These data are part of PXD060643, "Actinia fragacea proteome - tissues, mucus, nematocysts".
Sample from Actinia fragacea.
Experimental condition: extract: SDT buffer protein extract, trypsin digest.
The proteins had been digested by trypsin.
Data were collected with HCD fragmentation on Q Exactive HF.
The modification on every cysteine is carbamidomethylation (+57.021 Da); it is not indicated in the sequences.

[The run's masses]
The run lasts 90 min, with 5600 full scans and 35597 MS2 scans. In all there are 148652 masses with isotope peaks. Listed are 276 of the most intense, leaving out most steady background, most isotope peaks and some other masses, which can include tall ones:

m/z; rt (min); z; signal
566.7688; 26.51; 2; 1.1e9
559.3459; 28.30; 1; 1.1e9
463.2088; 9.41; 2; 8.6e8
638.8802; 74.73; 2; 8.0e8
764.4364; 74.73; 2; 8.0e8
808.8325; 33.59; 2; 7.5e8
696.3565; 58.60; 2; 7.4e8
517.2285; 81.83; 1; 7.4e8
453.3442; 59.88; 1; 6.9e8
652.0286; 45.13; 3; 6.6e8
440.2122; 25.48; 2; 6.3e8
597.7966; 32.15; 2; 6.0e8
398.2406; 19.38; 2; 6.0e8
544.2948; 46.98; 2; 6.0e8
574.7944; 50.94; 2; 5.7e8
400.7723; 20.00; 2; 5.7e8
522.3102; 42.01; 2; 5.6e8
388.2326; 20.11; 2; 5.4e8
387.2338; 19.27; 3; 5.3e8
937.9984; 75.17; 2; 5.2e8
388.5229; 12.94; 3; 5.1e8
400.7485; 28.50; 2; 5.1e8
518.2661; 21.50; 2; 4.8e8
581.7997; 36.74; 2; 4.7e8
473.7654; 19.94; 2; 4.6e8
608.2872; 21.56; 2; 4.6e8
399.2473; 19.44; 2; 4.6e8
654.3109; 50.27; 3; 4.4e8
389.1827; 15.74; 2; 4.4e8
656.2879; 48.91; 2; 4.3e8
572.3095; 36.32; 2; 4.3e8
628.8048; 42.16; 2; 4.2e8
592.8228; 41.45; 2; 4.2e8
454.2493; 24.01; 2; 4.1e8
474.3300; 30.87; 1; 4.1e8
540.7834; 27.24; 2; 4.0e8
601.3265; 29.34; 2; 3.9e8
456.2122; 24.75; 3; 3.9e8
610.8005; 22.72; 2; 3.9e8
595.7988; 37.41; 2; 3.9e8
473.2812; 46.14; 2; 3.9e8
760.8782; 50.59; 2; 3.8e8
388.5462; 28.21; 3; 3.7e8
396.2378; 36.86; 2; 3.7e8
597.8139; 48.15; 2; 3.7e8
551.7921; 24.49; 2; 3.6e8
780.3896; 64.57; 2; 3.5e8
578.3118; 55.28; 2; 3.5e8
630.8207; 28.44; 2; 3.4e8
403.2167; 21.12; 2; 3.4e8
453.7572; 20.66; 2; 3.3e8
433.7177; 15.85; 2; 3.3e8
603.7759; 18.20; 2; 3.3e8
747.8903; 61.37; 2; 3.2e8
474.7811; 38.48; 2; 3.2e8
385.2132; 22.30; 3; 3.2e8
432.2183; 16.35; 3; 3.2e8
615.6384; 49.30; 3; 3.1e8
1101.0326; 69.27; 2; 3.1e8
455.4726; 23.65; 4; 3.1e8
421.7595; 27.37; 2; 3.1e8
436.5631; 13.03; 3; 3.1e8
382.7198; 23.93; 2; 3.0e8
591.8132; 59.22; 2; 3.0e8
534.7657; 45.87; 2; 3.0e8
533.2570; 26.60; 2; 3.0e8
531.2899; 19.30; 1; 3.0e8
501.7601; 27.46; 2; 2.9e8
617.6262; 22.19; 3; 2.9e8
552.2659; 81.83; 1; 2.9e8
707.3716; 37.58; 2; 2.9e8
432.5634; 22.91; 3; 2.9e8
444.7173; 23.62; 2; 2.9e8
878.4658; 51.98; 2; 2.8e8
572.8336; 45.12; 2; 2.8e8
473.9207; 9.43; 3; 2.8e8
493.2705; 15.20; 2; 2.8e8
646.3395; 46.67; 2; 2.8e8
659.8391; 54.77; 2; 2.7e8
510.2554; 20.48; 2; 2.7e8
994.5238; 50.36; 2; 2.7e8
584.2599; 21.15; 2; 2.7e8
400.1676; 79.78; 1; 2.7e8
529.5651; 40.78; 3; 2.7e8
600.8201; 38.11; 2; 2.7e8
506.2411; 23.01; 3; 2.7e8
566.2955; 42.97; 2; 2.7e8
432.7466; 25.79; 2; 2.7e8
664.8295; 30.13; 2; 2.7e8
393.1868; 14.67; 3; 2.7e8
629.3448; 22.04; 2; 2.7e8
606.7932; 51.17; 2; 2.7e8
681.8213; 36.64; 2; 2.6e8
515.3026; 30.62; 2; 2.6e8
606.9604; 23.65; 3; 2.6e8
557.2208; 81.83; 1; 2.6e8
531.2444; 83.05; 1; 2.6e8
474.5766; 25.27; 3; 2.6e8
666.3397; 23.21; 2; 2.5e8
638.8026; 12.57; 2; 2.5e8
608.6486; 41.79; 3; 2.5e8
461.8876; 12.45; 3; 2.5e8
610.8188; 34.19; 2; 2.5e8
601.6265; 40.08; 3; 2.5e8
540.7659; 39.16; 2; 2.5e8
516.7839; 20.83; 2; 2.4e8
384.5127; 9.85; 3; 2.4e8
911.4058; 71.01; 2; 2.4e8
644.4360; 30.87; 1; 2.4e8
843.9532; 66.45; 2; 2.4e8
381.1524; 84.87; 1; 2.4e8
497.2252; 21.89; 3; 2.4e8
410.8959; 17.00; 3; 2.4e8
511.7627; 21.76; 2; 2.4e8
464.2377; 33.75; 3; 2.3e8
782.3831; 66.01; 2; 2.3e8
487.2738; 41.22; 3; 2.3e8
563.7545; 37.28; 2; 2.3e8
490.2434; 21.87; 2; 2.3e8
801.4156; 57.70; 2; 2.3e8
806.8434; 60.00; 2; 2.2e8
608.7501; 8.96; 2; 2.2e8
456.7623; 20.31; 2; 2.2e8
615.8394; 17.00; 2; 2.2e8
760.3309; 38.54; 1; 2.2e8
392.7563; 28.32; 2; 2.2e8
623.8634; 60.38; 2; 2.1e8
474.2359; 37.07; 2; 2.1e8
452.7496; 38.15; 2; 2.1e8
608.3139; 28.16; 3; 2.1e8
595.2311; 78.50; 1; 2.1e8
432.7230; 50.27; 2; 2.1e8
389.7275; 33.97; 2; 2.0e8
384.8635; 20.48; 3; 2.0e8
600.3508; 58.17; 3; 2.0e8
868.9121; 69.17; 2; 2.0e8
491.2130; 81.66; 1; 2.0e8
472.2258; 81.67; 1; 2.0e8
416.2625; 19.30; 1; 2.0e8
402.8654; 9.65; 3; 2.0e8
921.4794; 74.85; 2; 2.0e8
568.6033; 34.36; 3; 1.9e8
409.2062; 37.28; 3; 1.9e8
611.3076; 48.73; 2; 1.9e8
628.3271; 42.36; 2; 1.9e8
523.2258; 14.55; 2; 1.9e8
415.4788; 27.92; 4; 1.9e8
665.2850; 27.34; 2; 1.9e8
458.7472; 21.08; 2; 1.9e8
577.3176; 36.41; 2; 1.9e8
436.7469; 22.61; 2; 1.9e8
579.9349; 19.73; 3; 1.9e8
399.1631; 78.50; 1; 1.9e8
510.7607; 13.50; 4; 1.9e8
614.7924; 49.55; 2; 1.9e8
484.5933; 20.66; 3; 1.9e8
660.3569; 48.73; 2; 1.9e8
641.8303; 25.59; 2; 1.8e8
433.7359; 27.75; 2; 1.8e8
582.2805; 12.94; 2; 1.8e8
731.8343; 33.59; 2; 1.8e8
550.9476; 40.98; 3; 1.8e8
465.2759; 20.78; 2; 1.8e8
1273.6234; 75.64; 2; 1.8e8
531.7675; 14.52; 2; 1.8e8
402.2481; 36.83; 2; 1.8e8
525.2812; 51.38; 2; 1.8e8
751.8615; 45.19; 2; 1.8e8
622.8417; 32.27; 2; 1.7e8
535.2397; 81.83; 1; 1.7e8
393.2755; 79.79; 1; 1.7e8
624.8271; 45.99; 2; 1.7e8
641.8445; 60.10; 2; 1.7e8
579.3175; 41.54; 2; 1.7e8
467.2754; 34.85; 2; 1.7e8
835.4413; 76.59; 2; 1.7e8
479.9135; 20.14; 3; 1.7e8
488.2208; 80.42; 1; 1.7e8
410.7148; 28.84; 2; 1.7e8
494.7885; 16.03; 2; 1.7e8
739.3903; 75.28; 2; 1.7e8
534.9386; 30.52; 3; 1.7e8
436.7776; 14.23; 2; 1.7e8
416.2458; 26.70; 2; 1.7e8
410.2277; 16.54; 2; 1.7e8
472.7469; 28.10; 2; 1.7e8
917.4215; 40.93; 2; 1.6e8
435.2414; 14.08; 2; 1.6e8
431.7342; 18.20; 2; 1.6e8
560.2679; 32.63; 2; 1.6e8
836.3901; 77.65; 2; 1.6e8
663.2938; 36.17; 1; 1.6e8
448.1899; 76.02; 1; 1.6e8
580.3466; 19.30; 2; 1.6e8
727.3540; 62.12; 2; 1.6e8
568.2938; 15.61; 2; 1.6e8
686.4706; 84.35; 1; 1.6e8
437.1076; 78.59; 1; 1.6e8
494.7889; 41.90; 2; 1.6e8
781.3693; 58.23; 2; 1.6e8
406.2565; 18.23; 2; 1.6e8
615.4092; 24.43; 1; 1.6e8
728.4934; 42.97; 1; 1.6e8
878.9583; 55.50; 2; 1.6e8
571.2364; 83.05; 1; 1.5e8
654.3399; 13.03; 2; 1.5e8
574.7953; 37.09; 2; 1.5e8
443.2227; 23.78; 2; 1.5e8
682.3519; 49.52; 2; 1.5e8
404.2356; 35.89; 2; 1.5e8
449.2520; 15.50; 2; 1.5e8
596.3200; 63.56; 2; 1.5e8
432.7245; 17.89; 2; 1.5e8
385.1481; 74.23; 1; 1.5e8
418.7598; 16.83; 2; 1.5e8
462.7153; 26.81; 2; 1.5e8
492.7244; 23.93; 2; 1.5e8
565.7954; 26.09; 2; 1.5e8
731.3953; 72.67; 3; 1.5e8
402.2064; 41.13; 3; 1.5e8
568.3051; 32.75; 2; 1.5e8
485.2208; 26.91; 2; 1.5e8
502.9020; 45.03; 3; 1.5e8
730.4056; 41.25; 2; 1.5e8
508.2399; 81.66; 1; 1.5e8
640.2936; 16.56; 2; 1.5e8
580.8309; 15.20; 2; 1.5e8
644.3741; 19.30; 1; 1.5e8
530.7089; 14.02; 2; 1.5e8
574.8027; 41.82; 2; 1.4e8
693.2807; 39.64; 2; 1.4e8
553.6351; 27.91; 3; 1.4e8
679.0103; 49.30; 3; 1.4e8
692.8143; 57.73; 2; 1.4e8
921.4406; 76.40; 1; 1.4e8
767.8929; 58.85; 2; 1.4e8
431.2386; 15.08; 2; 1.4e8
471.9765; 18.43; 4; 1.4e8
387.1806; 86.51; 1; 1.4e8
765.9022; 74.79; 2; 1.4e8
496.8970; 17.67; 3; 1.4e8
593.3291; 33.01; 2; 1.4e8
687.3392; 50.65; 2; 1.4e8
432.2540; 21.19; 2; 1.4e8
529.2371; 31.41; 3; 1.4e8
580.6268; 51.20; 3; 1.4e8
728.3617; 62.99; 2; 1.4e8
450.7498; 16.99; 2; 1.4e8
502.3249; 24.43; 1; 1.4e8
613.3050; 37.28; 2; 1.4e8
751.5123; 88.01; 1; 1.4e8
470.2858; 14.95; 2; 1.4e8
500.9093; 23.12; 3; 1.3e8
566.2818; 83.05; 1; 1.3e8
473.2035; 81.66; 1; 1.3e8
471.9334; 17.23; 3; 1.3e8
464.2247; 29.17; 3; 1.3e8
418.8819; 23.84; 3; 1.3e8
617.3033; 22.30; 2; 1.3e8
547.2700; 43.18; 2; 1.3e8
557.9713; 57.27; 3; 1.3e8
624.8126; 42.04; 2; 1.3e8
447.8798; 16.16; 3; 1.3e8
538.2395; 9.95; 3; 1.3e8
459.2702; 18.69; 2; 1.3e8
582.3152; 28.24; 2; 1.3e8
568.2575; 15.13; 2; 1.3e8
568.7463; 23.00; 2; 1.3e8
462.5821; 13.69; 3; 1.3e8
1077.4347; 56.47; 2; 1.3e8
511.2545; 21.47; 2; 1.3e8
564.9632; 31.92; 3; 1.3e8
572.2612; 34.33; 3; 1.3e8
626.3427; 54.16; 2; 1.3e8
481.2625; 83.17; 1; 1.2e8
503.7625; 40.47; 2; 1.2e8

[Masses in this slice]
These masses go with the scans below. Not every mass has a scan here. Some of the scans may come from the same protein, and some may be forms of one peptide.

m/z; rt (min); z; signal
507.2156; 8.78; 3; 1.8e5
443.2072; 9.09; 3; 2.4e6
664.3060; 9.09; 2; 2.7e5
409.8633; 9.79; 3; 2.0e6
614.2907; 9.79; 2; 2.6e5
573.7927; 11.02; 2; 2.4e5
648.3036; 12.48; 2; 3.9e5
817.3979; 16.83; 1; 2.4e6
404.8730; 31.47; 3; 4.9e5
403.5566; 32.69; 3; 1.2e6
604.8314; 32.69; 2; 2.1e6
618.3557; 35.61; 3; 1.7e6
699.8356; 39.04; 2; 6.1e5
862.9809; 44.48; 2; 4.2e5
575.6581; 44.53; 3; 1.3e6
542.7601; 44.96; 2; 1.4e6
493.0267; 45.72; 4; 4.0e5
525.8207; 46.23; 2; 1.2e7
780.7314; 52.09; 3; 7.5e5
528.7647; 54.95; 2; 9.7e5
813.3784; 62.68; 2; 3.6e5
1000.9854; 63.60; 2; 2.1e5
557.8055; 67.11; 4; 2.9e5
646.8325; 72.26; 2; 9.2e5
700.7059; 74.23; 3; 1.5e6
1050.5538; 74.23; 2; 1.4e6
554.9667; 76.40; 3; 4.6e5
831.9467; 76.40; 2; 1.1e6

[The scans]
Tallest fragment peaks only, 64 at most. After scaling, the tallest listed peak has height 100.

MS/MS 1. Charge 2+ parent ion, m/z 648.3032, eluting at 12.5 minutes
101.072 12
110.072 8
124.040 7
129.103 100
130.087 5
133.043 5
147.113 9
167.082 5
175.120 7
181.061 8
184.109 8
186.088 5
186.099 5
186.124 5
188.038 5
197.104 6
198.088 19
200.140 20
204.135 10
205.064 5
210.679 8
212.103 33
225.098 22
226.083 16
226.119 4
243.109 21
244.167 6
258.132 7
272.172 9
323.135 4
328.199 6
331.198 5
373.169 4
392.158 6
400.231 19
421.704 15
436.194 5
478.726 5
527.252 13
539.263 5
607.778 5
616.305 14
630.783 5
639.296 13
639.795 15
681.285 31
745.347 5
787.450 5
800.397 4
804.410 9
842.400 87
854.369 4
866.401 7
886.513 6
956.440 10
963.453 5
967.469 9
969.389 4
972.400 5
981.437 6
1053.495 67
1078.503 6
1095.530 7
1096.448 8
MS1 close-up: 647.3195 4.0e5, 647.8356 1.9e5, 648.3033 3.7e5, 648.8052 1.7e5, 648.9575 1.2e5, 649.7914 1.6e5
Marked peaks:
175.120 y1
272.172 y2
400.231 y3
616.305 y5
745.347 y6
842.400 y7
421.704 y7++
956.440 y8
478.726 y8++
1053.495 y9
527.252 y9++
243.109 b2
225.098 b2-H2O
226.083 b2-NH3
323.135 b3-NH3
436.194 b4-H2O
101.072 a1
639.296 prec-H2O++
639.795 prec-NH3++
184.109 int NP-CO
212.103 int NP
226.119 int QP
Best hit: QNPNPETDQPR [0.99]
Source protein: Branchpoint-bridging protein (LOC116298489, A0A6P8IBH1, Actinia tenebrosa)
Probably mixed in: AKQYTEEQLGK, charge 2, m/z 647.84; its peaks: y1 147.113, b2 200.140, y2 204.135, b3 328.199, y7 804.410, y8 967.469, y9 1095.530

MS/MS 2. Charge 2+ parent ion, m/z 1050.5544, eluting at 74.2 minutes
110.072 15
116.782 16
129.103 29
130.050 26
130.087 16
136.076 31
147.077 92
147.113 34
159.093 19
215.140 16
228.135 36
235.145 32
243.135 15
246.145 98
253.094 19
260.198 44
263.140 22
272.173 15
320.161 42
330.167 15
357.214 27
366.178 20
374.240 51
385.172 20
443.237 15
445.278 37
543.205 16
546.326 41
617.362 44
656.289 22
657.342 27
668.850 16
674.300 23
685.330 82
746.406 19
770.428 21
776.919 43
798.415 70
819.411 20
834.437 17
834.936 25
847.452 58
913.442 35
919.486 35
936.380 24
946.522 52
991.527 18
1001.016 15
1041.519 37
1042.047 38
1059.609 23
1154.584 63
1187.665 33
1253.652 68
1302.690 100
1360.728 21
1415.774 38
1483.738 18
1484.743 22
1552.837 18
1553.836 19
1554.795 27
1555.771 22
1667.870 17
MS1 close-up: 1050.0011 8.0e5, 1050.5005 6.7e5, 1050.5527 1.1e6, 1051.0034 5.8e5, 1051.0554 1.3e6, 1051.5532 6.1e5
Marked peaks:
147.113 y1
260.198 y2
374.240 y3
445.278 y4
546.326 y5
617.362 y6
746.406 y7
847.452 y8
946.522 y9
1059.609 y10
1187.665 y11
1302.690 y12
1415.774 y13
1552.837 y14
776.919 y14++
1667.870 y15
834.437 y15++
919.486 y17++
1001.016 y18++
263.140 b2
320.161 b3
685.330 b6
798.415 b7
913.442 b8
1154.584 b10
1253.652 b11
1483.738 b13
1554.795 b14
129.103 y1-H2O
130.087 y1-NH3
357.214 y3-NH3
668.850 b12-H2O++
819.411 b15-H2O++
235.145 a2
1042.047 prec-NH3++
228.135 int NI
253.094 int DH
330.167 int VTE
366.178 int IDH
110.072 imm. H
136.076 imm. Y
834.936 y15++ M+1
1484.743 b13 M+1
1553.836 y14 M+1
Best hit: VYGIDHIDQLVTEATANIK [0.99]
Source protein: Protein-L-isoaspartate O-methyltransferase (LOC116293416, A0A6P8HNT2, Actinia tenebrosa)

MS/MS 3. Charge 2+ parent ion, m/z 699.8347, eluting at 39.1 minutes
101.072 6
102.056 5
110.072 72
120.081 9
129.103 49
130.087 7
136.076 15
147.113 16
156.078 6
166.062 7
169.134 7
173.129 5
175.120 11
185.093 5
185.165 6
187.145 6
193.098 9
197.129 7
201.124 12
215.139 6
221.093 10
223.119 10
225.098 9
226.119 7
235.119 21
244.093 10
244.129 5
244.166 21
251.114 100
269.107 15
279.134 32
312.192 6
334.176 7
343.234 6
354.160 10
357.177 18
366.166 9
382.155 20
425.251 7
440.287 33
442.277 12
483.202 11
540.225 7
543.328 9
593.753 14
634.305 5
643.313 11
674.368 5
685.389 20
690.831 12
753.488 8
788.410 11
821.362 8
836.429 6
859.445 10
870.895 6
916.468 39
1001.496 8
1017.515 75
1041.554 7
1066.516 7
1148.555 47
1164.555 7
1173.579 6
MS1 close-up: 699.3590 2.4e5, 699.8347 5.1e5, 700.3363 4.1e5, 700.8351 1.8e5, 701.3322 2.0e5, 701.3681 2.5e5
Marked peaks:
175.120 y1
442.277 y4
543.328 y5
674.368 y6
788.410 y7
859.445 y8
916.468 y9
1017.515 y10
1148.555 y11
643.313 y12++
251.114 b2
382.155 b3
483.202 b4
540.225 b5
425.251 y4-NH3
634.305 y12-H2O++
223.119 a2
354.160 a3
690.831 prec-H2O++
269.107 int HM
312.192 int TPL
110.072 imm. H
Best hit: [Acetyl]-AHMTGANMTPLGR [0.99]
Source protein: Branchpoint-bridging protein (LOC116298489, A0A6P8IBH1, Actinia tenebrosa)

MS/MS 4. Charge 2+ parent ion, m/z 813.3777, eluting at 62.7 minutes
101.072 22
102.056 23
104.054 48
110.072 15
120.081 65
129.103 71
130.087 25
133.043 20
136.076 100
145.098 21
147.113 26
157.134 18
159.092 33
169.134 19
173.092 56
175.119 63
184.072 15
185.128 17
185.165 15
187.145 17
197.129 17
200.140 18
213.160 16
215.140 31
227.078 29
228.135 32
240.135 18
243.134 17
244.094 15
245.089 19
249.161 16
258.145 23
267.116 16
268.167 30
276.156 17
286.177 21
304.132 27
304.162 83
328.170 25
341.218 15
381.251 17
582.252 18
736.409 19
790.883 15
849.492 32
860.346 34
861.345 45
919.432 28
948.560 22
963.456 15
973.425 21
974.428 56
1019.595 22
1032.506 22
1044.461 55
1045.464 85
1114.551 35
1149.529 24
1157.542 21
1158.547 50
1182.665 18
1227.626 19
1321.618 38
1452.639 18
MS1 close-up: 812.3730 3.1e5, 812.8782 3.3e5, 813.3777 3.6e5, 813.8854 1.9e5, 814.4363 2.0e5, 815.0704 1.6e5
Marked peaks:
175.119 y1
304.162 y2
582.252 y4
860.346 y6
973.425 y7
1044.461 y8
1157.542 y9
173.092 b2
304.132 b3
145.098 a2
102.056 imm. E
104.054 imm. M
136.076 imm. Y
861.345 y6 M+1
974.428 y7 M+1
1045.464 y8 M+1
1158.547 y9 M+1
Best hit: TAMYLALYDYDER with an M+2 precursor [0.99]
Source protein: Tyrosine-protein kinase (LOC116293580, A0A6P8HKI4, Actinia tenebrosa)

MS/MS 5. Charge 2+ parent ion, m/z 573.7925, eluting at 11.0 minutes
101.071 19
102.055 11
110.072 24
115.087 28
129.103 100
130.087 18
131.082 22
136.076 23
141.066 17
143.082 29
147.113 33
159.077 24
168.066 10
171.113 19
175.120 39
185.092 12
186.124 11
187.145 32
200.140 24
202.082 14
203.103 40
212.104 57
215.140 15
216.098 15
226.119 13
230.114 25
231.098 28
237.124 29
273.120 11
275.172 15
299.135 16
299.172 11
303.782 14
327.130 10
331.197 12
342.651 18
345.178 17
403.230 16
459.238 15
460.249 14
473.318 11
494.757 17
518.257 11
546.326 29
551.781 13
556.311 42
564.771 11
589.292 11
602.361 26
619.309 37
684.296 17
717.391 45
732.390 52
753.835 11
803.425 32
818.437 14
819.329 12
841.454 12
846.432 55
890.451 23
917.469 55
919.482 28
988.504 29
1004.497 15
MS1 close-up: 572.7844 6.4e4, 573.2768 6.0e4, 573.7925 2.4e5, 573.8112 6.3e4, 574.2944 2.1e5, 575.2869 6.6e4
Marked peaks:
147.113 y1
275.172 y3
403.230 y4
518.257 y5
619.309 y6
732.390 y7
803.425 y8
890.451 y9
1004.497 y10
143.082 b2
129.103 y1-H2O
130.087 y1-NH3
200.140 y2-H2O
327.130 b4-NH3
115.087 a2
273.120 int ANS
101.071 imm. Q
Best hit: AANSAITDQGAK [0.99]
Source protein: Bactericidal permeability-increasing protein-like (LOC116303524, A0A6P8IRD2, Actinia tenebrosa)

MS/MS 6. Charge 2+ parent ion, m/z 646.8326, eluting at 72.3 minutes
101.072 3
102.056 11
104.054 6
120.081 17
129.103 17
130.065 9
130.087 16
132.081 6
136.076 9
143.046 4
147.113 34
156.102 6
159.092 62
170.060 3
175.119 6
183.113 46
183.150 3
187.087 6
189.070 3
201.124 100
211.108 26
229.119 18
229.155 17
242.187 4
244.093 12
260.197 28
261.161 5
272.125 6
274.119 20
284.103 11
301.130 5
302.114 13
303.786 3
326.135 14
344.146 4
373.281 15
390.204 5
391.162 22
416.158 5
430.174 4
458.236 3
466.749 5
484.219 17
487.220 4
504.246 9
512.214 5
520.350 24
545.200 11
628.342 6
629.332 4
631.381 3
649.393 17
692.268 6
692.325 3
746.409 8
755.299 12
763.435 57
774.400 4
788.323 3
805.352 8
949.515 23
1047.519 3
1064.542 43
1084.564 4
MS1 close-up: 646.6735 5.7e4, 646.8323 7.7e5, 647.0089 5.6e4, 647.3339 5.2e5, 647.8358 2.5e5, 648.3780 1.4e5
Marked peaks:
147.113 y1
260.197 y2
373.281 y3
520.350 y4
649.393 y5
763.435 y6
949.515 y7
1064.542 y8
229.119 b2
344.146 b3
129.103 y1-H2O
130.087 y1-NH3
242.187 y2-H2O
631.381 y5-H2O
746.409 y6-NH3
466.749 y7-NH3++
1047.519 y8-NH3
211.108 b2-H2O
326.135 b3-H2O
512.214 b4-H2O
755.299 b6-H2O
102.056 a1
201.124 a2
244.093 int NE
261.161 int FL
274.119 int DW-CO
301.130 int WN
302.114 int DW
390.204 int EFL
391.162 int NEF
416.158 int DWN
430.174 int WNE
504.246 int NEFL
545.200 int DWNE
120.081 imm. F
159.092 imm. W
Best hit: EVDWNEFLIK [0.99]
Source protein: Golgin subfamily A member 6-like protein 3 (LOC116307164, A0A6P8J7W7, Actinia tenebrosa)

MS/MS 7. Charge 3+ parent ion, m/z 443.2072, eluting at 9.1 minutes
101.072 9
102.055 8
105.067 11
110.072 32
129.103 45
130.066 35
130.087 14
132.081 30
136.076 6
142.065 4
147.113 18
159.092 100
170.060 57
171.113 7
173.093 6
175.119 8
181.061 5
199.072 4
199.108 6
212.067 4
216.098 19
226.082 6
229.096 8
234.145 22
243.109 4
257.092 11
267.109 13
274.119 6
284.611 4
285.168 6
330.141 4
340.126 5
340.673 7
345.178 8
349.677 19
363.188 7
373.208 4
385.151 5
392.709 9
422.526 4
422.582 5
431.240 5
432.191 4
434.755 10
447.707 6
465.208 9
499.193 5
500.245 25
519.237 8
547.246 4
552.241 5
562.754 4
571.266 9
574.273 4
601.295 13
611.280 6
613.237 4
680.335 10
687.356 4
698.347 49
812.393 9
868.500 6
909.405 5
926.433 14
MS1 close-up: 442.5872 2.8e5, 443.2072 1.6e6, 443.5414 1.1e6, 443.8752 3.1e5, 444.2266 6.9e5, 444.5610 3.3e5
Marked peaks:
147.113 y1
234.145 y2
363.188 y3
500.245 y4
601.295 y5
698.347 y6
349.677 y6++
812.393 y7
926.433 y8
571.266 y10++
274.119 b2
129.103 y1-H2O
130.087 y1-NH3
345.178 y3-H2O
173.093 y3-H2O++
680.335 y6-H2O
340.673 y6-H2O++
909.405 y8-NH3
519.237 y9-NH3++
562.754 y10-NH3++
385.151 b3-NH3
499.193 b4-NH3
613.237 b5-NH3
171.113 int PT-CO
199.108 int PT
216.098 int SQ
243.109 int QN
267.109 int HE
330.141 int SQN
465.208 int PTHE
552.241 int PTHES
101.072 imm. Q
102.055 imm. E
110.072 imm. H
159.092 imm. W
Best hit: WSQNNPTHESK [0.99]
Source protein: Endothelin-converting enzyme 1-like (LOC116288204, A0A6P8HDV5, Actinia tenebrosa)

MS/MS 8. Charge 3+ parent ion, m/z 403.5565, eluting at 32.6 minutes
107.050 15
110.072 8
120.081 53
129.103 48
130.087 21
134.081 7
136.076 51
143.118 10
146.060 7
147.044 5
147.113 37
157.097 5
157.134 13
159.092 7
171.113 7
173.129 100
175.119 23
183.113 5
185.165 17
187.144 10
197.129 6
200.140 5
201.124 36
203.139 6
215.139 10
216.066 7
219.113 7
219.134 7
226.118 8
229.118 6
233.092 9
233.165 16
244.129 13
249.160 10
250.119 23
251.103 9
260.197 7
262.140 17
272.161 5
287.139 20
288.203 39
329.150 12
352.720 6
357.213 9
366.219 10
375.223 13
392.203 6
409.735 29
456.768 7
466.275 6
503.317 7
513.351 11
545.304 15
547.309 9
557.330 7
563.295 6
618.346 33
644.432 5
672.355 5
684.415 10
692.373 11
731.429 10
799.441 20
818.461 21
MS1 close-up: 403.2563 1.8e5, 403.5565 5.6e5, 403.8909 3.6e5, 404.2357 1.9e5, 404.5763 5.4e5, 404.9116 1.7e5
Marked peaks:
147.113 y1
262.140 y2
375.223 y3
503.317 y4
618.346 y5
731.429 y6
366.219 y6++
818.461 y7
409.735 y7++
466.275 y8++
129.103 y1-H2O
130.087 y1-NH3
244.129 y2-H2O
357.213 y3-H2O
250.119 a2
136.076 imm. Y
Best hit: NYLSIDKIDK [0.99]
Source protein: Endothelin-converting enzyme 1-like (LOC116288204, A0A6P8HDV5, Actinia tenebrosa)

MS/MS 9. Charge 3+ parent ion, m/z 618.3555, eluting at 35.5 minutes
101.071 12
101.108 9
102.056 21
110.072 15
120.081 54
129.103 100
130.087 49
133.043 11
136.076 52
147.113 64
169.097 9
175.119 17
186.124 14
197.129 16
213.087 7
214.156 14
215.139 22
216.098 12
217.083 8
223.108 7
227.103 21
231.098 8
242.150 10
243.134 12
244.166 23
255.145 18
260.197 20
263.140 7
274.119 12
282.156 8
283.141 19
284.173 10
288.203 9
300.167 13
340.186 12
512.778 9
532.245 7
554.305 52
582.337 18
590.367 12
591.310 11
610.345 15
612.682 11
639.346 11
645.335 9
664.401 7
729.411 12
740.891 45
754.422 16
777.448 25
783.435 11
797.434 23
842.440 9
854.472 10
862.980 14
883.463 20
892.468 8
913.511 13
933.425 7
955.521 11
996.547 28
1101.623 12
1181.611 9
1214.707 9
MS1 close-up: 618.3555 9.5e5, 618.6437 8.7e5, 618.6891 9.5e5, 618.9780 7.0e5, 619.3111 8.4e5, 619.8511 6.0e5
Marked peaks:
147.113 y1
260.197 y2
1101.623 y9
1214.707 y10
664.401 y11++
777.448 y13++
862.980 y15++
186.124 b2
300.167 b3
639.346 b6
740.891 b13++
797.434 b14++
129.103 y1-H2O
130.087 y1-NH3
854.472 y15-NH3++
169.097 b2-NH3
282.156 b3-H2O
283.141 b3-NH3
101.108 a1
612.682 prec-NH3+++
340.186 int PEL
102.056 imm. E
Best hit: KGNPELLTENRVEILK [0.99]
Source protein: Protein-L-isoaspartate O-methyltransferase (LOC116293416, A0A6P8HNT2, Actinia tenebrosa)

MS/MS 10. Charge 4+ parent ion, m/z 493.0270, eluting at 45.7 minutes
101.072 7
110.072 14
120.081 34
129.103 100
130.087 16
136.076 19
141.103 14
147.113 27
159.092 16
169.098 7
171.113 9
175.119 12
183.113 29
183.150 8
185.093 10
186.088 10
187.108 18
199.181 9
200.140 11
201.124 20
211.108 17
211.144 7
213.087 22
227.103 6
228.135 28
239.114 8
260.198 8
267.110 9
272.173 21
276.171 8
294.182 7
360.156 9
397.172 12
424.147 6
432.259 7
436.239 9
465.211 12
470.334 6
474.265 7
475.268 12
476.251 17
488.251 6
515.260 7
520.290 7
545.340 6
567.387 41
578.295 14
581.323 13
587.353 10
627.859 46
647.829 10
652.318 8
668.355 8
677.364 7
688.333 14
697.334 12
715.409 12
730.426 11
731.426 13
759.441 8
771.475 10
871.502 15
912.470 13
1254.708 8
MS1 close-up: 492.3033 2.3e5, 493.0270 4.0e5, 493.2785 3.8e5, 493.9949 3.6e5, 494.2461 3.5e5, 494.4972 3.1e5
Marked peaks:
147.113 y1
260.198 y2
470.334 y4
567.387 y5
1254.708 y11
627.859 y11++
581.323 y15+++
228.135 b2
129.103 y1-H2O
130.087 y1-NH3
211.108 b2-NH3
200.140 a2
360.156 int PDF
397.172 int PPSD
488.251 int PDFK
688.333 int PPSDYK
120.081 imm. F
136.076 imm. Y
Best hit: LNPDFKPPSDYKPPLIK [0.90]
Source protein: Branchpoint-bridging protein (LOC116298489, A0A6P8IBH1, Actinia tenebrosa)

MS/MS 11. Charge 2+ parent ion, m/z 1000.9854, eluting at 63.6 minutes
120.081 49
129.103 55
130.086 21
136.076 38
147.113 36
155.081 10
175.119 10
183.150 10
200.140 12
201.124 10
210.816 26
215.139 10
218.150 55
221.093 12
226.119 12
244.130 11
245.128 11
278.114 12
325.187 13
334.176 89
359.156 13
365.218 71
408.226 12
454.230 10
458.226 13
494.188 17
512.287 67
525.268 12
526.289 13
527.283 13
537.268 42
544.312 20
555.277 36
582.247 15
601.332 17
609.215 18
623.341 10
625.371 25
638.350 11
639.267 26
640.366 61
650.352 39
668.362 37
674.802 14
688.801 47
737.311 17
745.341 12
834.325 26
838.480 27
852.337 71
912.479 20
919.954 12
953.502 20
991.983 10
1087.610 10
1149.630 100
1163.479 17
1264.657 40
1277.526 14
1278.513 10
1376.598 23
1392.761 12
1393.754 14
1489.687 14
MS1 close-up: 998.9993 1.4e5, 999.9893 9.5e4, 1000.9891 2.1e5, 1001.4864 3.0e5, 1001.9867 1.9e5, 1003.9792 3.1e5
Marked peaks:
147.113 y1
218.150 y2
365.218 y3
512.287 y4
625.371 y5
838.480 y7
953.502 y8
1149.630 y10
1264.657 y11
1392.761 y12
221.093 b2
278.114 b3
494.188 b5
609.215 b6
737.311 b7
852.337 b8
1163.479 b11
582.247 b11++
1277.526 b12
639.267 b12++
1376.598 b13
688.801 b13++
1489.687 b14
745.341 b14++
129.103 y1-H2O
130.086 y1-NH3
200.140 y2-H2O
201.124 y2-NH3
834.325 b8-H2O
991.983 prec-H2O++
244.130 int DK
359.156 int DDK
408.226 int LFF
525.268 int PVDNV
638.350 int PVDNVL
120.081 imm. F
136.076 imm. Y
1393.754 y12 M+1
Best hit: YGGTDDKDPVDNVLFFAK [0.99]
Source protein: Deoxynucleoside triphosphate triphosphohydrolase SAMHD1-like (LOC116299487, A0A6P8I7M4, Actinia tenebrosa)

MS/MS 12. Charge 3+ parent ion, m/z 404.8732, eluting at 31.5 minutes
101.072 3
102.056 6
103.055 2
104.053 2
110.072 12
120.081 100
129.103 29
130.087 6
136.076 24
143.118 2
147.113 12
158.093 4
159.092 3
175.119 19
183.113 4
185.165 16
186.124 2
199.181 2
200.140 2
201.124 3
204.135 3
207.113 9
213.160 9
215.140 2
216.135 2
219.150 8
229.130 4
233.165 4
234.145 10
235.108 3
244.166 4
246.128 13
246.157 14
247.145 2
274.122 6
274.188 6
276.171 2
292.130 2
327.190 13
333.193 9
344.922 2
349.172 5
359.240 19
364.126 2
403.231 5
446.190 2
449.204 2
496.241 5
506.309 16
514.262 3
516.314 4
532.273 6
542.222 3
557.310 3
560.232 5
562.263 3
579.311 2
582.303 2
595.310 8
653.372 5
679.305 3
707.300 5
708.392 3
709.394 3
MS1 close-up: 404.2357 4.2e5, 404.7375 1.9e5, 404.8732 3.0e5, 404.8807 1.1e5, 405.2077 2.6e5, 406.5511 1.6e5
Marked peaks:
175.119 y1
246.157 y2
359.240 y3
506.309 y4
653.372 y5
327.190 y5++
216.135 b2
446.190 b4
560.232 b6
707.300 b7
158.093 y1-NH3
229.130 y2-NH3
542.222 b6-H2O
679.305 a7
120.081 imm. F
Best hit: KSDDGGFFIAR [0.99]
Source protein: Tyrosine-protein kinase (LOC116293580, A0A6P8HKI4, Actinia tenebrosa)

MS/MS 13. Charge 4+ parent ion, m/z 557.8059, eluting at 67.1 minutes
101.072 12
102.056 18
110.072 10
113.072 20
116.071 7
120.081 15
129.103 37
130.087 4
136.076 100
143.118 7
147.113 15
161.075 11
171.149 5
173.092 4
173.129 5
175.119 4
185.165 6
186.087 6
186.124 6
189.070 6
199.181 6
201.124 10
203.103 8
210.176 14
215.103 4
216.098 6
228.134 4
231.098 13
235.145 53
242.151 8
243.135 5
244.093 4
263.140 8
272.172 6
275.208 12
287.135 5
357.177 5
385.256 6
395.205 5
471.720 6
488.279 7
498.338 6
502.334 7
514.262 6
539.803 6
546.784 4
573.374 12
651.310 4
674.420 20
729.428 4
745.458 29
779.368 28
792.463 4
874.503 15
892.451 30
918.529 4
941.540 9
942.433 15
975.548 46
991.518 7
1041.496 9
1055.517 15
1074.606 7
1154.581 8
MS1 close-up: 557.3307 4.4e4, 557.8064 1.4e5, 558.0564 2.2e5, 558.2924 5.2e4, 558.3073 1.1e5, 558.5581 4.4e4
Relative to scan 2, this peptide measures about 128.10 Da heavier. Recurring here: that scan's b2, b10 and y1. Moved by the same mass: that scan's y3 to 502.334 (y4 here), y4 to 573.374 (y5 here), y5 to 674.420 (y6 here), y6 to 745.458 (y7 here), y7 to 874.503 (y8 here).
Marked peaks:
147.113 y1
275.208 y2
502.334 y4
573.374 y5
674.420 y6
745.458 y7
874.503 y8
975.548 y9
488.279 y9++
1074.606 y10
263.140 b2
1041.496 b9
1154.581 b10
129.103 y1-H2O
130.087 y1-NH3
235.145 a2
173.092 int AT
173.129 int VT-CO
186.087 int AN
201.124 int VT
203.103 int TE-CO
216.098 int DQ-CO
228.134 int NI
231.098 int TE
242.151 int QL
244.093 int DQ
287.135 int TAN
357.177 int IDQ
101.072 imm. Q
102.056 imm. E
110.072 imm. H
136.076 imm. Y
Best hit: VYGIDHIDQLVTEATANIKK [0.99]
Source protein: Protein-L-isoaspartate O-methyltransferase (LOC116293416, A0A6P8HNT2, Actinia tenebrosa)

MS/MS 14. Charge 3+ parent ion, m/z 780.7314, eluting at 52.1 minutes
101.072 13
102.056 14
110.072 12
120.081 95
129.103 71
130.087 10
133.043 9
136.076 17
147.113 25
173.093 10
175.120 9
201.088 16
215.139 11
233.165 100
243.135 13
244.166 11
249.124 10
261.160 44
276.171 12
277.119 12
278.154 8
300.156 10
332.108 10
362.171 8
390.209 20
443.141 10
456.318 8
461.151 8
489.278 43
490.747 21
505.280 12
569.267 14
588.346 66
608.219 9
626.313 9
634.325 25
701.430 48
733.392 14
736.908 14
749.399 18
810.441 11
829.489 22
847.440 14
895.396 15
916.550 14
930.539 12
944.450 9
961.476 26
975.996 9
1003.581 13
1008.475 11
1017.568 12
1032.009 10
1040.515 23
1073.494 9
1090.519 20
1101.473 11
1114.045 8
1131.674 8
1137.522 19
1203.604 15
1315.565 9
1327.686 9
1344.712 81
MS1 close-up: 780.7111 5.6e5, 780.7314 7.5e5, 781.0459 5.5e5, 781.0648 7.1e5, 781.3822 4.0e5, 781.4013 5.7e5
Marked peaks:
588.346 y5
701.430 y6
829.489 y7
930.539 y8
1017.568 y9
1344.712 y12
736.908 y13++
810.441 y14++
975.996 y17++
1040.515 y18++
1114.045 y19++
261.160 b2
1327.686 y12-NH3
1032.009 y18-NH3++
233.165 a2
249.124 int FE-CO
276.171 int FK
277.119 int FE
332.108 int DTD
461.151 int EDTD
101.072 imm. Q
102.056 imm. E
120.081 imm. F
Best hit: LFEDTDFKPTESTQIALQSR[Methyl] [0.40]
Source protein: Endothelin-converting enzyme 1-like (LOC116288204, A0A6P8HDV5, Actinia tenebrosa), if the peptide is right

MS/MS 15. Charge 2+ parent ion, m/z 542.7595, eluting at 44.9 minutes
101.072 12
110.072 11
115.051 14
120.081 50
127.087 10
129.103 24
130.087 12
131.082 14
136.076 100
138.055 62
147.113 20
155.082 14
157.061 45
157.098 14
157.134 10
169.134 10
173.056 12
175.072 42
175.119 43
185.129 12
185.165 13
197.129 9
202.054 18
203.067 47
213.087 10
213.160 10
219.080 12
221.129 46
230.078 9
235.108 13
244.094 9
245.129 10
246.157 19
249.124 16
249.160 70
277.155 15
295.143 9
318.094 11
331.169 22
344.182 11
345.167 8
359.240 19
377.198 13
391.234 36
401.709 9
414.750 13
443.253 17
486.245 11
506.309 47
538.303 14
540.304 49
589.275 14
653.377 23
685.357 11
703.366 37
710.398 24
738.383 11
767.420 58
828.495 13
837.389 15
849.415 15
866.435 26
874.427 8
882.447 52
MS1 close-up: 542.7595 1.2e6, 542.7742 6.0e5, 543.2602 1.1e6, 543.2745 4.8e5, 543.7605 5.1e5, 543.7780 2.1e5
Relative to scan 12, the neutral mass is about 128.09 Da lighter. Recurring here: that scan's y1, y2, y3, y4 and y5. Moved by the same mass: that scan's b4 to 318.094 (b3 here).
Marked peaks:
175.119 y1
246.157 y2
359.240 y3
506.309 y4
653.377 y5
710.398 y6
767.420 y7
882.447 y8
203.067 b2
318.094 b3
175.072 a2
230.078 int DGG
120.081 imm. F
Best hit: SDDGGFFIAR [0.99]
Source protein: Tyrosine-protein kinase (LOC116293580, A0A6P8HKI4, Actinia tenebrosa)

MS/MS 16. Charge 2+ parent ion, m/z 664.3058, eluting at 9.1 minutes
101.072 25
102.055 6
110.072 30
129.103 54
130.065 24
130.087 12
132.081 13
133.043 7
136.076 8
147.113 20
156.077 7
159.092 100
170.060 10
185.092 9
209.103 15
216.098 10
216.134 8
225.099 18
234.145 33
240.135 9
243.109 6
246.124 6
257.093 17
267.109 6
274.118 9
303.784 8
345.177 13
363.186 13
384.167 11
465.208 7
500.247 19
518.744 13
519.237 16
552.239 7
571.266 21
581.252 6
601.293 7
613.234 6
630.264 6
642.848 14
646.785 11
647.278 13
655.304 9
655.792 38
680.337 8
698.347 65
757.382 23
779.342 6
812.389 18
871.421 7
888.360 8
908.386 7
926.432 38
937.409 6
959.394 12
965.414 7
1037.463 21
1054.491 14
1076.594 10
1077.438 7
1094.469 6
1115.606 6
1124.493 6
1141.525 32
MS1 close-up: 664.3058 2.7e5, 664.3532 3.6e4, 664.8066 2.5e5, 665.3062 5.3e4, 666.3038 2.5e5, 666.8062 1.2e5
Same neutral mass as scan 7, in a different charge state and at about the same time. The peaks in common include scan 7's y2, y3, y4, y5, y6, y7, y8 and y10++.
Marked peaks:
147.113 y1
234.145 y2
363.186 y3
500.247 y4
601.293 y5
698.347 y6
812.389 y7
926.432 y8
1054.491 y9
1141.525 y10
571.266 y10++
274.118 b2
630.264 b5
965.414 b8
1094.469 b9
129.103 y1-H2O
130.087 y1-NH3
216.134 y2-H2O
345.177 y3-H2O
680.337 y6-H2O
1037.463 y9-NH3
518.744 y9-H2O++
519.237 y9-NH3++
1124.493 y10-NH3
384.167 b3-H2O
613.234 b5-NH3
1077.438 b9-NH3
246.124 a2
655.304 prec-H2O++
655.792 prec-NH3++
216.098 int SQ
243.109 int QN
267.109 int HE
465.208 int PTHE
552.239 int PTHES
101.072 imm. Q
102.055 imm. E
110.072 imm. H
159.092 imm. W
Best hit: WSQNNPTHESK [0.99]
Source protein: Endothelin-converting enzyme 1-like (LOC116288204, A0A6P8HDV5, Actinia tenebrosa)

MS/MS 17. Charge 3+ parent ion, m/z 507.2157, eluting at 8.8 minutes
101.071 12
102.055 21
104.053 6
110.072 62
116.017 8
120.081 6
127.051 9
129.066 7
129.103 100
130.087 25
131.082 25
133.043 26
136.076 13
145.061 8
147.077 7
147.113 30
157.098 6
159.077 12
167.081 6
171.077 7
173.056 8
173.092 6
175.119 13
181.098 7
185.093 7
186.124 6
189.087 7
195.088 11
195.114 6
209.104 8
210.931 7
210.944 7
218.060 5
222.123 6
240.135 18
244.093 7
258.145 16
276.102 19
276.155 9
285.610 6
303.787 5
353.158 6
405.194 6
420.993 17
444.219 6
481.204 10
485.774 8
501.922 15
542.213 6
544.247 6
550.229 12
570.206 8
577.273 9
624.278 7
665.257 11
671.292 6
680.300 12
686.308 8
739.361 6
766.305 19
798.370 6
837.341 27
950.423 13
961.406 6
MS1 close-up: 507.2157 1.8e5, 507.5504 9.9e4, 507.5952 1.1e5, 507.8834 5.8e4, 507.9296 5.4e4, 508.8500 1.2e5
Marked peaks:
147.113 y1
276.155 y2
550.229 y4
665.257 y5
766.305 y6
837.341 y7
950.423 y8
544.247 y9++
680.300 y13++
218.060 b2
570.206 b6
285.610 b6++
129.103 y1-H2O
130.087 y1-NH3
258.145 y2-H2O
671.292 y13-H2O++
133.043 a1
542.213 a6
353.158 int SAGH
102.055 imm. E
110.072 imm. H
Best hit: CGSAGHLATDCNEK [0.99]
Source protein: Branchpoint-bridging protein (LOC116298489, A0A6P8IBH1, Actinia tenebrosa)

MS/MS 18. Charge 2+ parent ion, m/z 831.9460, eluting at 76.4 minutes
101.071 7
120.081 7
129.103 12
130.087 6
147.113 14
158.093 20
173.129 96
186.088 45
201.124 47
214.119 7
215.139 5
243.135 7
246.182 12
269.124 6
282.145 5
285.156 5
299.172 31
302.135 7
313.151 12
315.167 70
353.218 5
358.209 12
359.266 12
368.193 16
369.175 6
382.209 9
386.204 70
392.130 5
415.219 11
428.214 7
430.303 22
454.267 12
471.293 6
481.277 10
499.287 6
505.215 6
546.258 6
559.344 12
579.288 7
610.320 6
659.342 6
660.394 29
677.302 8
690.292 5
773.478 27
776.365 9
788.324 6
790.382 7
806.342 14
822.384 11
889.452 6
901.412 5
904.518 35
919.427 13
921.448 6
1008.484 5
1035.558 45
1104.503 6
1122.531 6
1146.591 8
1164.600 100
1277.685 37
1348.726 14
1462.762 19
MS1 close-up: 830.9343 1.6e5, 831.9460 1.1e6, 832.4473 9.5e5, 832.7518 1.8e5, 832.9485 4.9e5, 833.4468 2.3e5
Marked peaks:
147.113 y1
246.182 y2
359.266 y3
430.303 y4
559.344 y5
660.394 y6
773.478 y7
904.518 y8
1035.558 y9
1164.600 y10
1277.685 y11
1348.726 y12
1462.762 y13
201.124 b2
315.167 b3
386.204 b4
499.287 b5
129.103 y1-H2O
130.087 y1-NH3
1146.591 y10-H2O
368.193 b4-H2O
369.175 b4-NH3
481.277 b5-H2O
610.320 b6-H2O
173.129 a2
358.209 a4
471.293 a5
158.093 int NA-CO
186.088 int NA
214.119 int VN
215.139 int IT
243.135 int IE
285.156 int VNA
299.172 int NAI
302.135 int TEA
392.130 int EMM
415.219 int ITEA
428.214 int NAIE
505.215 int IEMM
Best hit: TVNAIEMMITEALVK [0.99]
Source protein: Deoxynucleoside triphosphate triphosphohydrolase SAMHD1-like (LOC116299487, A0A6P8I7M4, Actinia tenebrosa)

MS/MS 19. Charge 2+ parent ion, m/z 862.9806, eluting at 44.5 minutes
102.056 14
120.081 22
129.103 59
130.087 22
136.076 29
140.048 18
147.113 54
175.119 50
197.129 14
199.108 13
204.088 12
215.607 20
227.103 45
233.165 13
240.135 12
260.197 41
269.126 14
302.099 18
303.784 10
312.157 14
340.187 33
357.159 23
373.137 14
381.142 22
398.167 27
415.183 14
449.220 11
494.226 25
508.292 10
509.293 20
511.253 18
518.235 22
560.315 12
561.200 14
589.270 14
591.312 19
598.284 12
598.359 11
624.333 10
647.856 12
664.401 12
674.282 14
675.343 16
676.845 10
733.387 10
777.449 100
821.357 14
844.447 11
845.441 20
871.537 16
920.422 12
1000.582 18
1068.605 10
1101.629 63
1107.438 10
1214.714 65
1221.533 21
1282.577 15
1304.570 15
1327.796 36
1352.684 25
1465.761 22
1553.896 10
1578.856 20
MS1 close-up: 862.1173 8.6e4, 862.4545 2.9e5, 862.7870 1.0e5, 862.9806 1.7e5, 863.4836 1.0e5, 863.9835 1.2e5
Compared with scan 9, the neutral mass is about 128.10 Da lighter. Recurring here: scan 9's y1, y2, y9, y10, y11++ and y13++. Moved by the same mass, divided by the ion's charge: scan 9's b6 to 511.253 (b5 here), b13++ to 676.845 (b12++ here), b14++ to 733.387 (b13++ here).
Marked peaks:
147.113 y1
260.197 y2
871.537 y7
1000.582 y8
1101.629 y9
1214.714 y10
1327.796 y11
664.401 y11++
1553.896 y13
777.449 y13++
269.126 b3
398.167 b4
511.253 b5
624.333 b6
1352.684 b12
676.845 b12++
1465.761 b13
733.387 b13++
1578.856 b14
129.103 y1-H2O
130.087 y1-NH3
381.142 b4-NH3
494.226 b5-NH3
199.108 int PE-CO
227.103 int PE
340.187 int PEL
102.056 imm. E
Best hit: GNPELLTENRVEILK [0.99]
Source protein: Protein-L-isoaspartate O-methyltransferase (LOC116293416, A0A6P8HNT2, Actinia tenebrosa)

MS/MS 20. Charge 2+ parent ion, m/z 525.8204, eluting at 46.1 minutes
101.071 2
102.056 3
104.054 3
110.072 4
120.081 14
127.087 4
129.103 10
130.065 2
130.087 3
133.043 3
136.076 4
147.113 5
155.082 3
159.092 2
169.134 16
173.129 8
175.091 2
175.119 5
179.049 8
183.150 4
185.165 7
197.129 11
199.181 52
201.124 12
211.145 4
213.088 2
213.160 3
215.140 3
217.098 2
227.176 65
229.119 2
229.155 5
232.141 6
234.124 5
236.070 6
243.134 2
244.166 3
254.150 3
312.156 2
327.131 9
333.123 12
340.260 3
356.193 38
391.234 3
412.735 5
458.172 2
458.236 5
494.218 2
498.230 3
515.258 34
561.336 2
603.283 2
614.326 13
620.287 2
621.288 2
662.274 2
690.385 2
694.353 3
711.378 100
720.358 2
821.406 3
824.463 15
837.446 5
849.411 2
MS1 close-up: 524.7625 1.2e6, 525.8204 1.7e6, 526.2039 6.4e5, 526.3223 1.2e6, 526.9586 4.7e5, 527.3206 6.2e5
Marked peaks:
175.119 y1
232.141 y2
458.236 y4
515.258 y5
614.326 y6
711.378 y7
356.193 y7++
824.463 y8
412.735 y8++
227.176 b2
340.260 b3
498.230 y5-NH3
694.353 y7-NH3
199.181 a2
127.087 int GP-CO
155.082 int GP
169.134 int PV-CO
183.150 int IP-CO
197.129 int PV
211.145 int IP
254.150 int PVG
102.056 imm. E
Best hit: LIIPVGPEGR [0.99]
Source protein: Protein-L-isoaspartate O-methyltransferase (LOC116293416, A0A6P8HNT2, Actinia tenebrosa)

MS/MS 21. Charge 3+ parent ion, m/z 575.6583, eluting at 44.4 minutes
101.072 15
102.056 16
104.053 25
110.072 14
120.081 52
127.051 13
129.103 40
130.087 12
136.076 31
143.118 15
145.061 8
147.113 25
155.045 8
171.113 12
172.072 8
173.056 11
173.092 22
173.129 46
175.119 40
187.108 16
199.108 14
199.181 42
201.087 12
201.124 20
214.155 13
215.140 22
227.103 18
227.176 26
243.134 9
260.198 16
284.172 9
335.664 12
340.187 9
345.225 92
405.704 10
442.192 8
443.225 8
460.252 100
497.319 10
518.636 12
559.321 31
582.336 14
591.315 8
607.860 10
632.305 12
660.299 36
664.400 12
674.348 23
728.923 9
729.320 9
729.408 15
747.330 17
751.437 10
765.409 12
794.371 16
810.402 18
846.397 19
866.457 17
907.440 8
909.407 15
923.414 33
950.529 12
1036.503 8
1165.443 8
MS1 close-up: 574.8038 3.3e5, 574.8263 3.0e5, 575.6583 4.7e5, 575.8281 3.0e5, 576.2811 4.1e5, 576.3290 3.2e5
The same neutral mass as scan 19, in a different charge state and at about the same time. Recurring here: scan 19's y1, y2 and y11++.
Marked peaks:
147.113 y1
260.198 y2
607.860 y10++
664.400 y11++
728.923 y12++
518.636 y13+++
172.072 b2
129.103 y1-H2O
130.087 y1-NH3
155.045 b2-NH3
102.056 imm. E
Best hit: GNPELLTENRVEILK [0.90]
Source protein: Protein-L-isoaspartate O-methyltransferase (LOC116293416, A0A6P8HNT2, Actinia tenebrosa)

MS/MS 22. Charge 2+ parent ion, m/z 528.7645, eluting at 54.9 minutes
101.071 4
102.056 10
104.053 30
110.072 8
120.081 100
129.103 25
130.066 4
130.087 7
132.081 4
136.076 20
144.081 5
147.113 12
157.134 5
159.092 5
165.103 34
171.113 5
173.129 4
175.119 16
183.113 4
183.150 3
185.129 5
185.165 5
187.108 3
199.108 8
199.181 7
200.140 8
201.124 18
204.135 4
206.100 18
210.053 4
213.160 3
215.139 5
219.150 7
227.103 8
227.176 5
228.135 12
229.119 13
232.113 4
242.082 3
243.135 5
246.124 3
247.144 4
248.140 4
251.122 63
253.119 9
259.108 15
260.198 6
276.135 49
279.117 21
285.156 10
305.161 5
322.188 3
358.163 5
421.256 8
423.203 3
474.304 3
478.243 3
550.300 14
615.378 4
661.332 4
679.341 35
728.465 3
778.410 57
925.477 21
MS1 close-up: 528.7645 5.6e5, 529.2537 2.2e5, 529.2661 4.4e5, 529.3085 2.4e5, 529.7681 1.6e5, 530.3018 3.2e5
Marked peaks:
175.119 y1
322.188 y2
421.256 y3
550.300 y4
679.341 y5
778.410 y6
925.477 y7
279.117 b2
305.161 y2-NH3
661.332 y5-H2O
251.122 a2
201.124 int VE-CO
219.150 int FV-CO
229.119 int VE
247.144 int FV
358.163 int VEE
102.056 imm. E
104.053 imm. M
120.081 imm. F
Best hit: MFVEEVFR [0.99]
Source protein: Endothelin-converting enzyme 1-like (LOC116288204, A0A6P8HDV5, Actinia tenebrosa)

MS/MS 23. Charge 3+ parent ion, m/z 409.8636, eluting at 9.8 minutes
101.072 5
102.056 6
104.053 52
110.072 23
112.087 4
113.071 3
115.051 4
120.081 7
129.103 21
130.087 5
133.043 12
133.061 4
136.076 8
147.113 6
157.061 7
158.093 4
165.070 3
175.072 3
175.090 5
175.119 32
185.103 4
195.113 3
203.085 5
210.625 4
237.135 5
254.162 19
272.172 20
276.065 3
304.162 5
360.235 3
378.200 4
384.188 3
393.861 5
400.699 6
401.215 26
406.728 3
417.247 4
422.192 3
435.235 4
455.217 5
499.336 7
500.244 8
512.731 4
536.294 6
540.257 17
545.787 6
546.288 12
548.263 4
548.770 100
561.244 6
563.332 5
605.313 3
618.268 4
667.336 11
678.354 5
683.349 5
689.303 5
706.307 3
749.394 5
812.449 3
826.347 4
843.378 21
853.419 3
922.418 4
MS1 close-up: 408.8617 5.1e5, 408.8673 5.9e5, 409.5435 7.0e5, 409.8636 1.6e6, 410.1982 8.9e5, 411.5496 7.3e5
Marked peaks:
175.119 y1
304.162 y2
401.215 y3
561.244 y4
843.378 y7
422.192 y7++
500.244 y8++
548.770 y9++
667.336 b6
158.093 y1-NH3
384.188 y3-NH3
826.347 y7-NH3
540.257 y9-NH3++
254.162 int PR
536.294 int PRPAN
102.056 imm. E
104.053 imm. M
112.087 imm. R-NH3
133.043 imm. C(cam)
Best hit: MPRPANCPER [0.99]
Source protein: Tyrosine-protein kinase (LOC116293580, A0A6P8HKI4, Actinia tenebrosa)

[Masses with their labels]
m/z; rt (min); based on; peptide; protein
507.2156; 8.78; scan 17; CGSAGHLATDCNEK; Branchpoint-bridging protein (A0A6P8IBH1)
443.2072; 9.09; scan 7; WSQNNPTHESK; Endothelin-converting enzyme 1-like (A0A6P8HDV5)
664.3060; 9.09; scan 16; WSQNNPTHESK; Endothelin-converting enzyme 1-like (A0A6P8HDV5)
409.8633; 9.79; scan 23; MPRPANCPER; Tyrosine-protein kinase (A0A6P8HKI4)
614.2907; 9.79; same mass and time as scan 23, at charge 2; MPRPANCPER; Tyrosine-protein kinase (A0A6P8HKI4)
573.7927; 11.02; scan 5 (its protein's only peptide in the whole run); AANSAITDQGAK; Bactericidal permeability-increasing protein-like (A0A6P8IRD2) (rests on one peptide)
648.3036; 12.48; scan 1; QNPNPETDQPR; Branchpoint-bridging protein (A0A6P8IBH1)
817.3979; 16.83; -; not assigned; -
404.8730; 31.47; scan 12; KSDDGGFFIAR; Tyrosine-protein kinase (A0A6P8HKI4)
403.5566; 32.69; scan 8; NYLSIDKIDK; Endothelin-converting enzyme 1-like (A0A6P8HDV5)
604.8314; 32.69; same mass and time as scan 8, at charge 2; NYLSIDKIDK; Endothelin-converting enzyme 1-like (A0A6P8HDV5)
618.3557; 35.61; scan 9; KGNPELLTENRVEILK; Protein-L-isoaspartate O-methyltransferase (A0A6P8HNT2)
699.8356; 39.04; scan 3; [Acetyl]-AHMTGANMTPLGR; Branchpoint-bridging protein (A0A6P8IBH1)
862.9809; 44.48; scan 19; GNPELLTENRVEILK; Protein-L-isoaspartate O-methyltransferase (A0A6P8HNT2)
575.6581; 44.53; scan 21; GNPELLTENRVEILK; Protein-L-isoaspartate O-methyltransferase (A0A6P8HNT2)
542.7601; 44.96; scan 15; SDDGGFFIAR; Tyrosine-protein kinase (A0A6P8HKI4)
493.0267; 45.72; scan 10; LNPDFKPPSDYKPPLIK; Branchpoint-bridging protein (A0A6P8IBH1)
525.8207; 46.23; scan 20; LIIPVGPEGR; Protein-L-isoaspartate O-methyltransferase (A0A6P8HNT2)
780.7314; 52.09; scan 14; LFEDTDFKPTESTQIALQSR[Methyl] (only a guess); Endothelin-converting enzyme 1-like (A0A6P8HDV5), if the peptide is right
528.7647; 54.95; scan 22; MFVEEVFR; Endothelin-converting enzyme 1-like (A0A6P8HDV5)
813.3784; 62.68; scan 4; TAMYLALYDYDER with an M+2 precursor; Tyrosine-protein kinase (A0A6P8HKI4)
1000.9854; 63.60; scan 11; YGGTDDKDPVDNVLFFAK; Deoxynucleoside triphosphate triphosphohydrolase SAMHD1-like (A0A6P8I7M4)
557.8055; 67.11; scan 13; VYGIDHIDQLVTEATANIKK; Protein-L-isoaspartate O-methyltransferase (A0A6P8HNT2)
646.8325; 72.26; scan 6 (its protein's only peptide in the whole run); EVDWNEFLIK; Golgin subfamily A member 6-like protein 3 (A0A6P8J7W7) (rests on one peptide)
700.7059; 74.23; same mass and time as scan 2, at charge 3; VYGIDHIDQLVTEATANIK; Protein-L-isoaspartate O-methyltransferase (A0A6P8HNT2)
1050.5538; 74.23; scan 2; VYGIDHIDQLVTEATANIK; Protein-L-isoaspartate O-methyltransferase (A0A6P8HNT2)
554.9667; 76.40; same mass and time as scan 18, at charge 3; TVNAIEMMITEALVK; Deoxynucleoside triphosphate triphosphohydrolase SAMHD1-like (A0A6P8I7M4)
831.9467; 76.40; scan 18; TVNAIEMMITEALVK; Deoxynucleoside triphosphate triphosphohydrolase SAMHD1-like (A0A6P8I7M4)

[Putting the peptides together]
- Scans 1, 3, 10 and 17: 4 peptides of Branchpoint-bridging protein (LOC116298489, A0A6P8IBH1, Actinia tenebrosa). These scans cover residues 2-14, 23-33, 152-168 and 327-340 of its 567 residues.
- Scans 2, 9, 13, 19, 20 and 21: 5 peptides of Protein-L-isoaspartate O-methyltransferase (LOC116293416, A0A6P8HNT2, Actinia tenebrosa). These scans cover residues 123-157 and 196-205 of its 246 residues.
- Scans 4, 12, 15 and 23: 4 peptides of Tyrosine-protein kinase (LOC116293580, A0A6P8HKI4, Actinia tenebrosa). These scans cover residues 58-70, 175-185 and 455-464 of its 507 residues.
- Scans 7, 8, 16 and 22: 3 peptides of Endothelin-converting enzyme 1-like (LOC116288204, A0A6P8HDV5, Actinia tenebrosa). These scans cover residues 108-118, 430-437 and 513-522 of its 750 residues. Scan 14 may belong here too.
- Scans 11 and 18: 2 peptides of Deoxynucleoside triphosphate triphosphohydrolase SAMHD1-like (LOC116299487, A0A6P8I7M4, Actinia tenebrosa). These scans cover residues 49-63 and 176-193 of its 260 residues.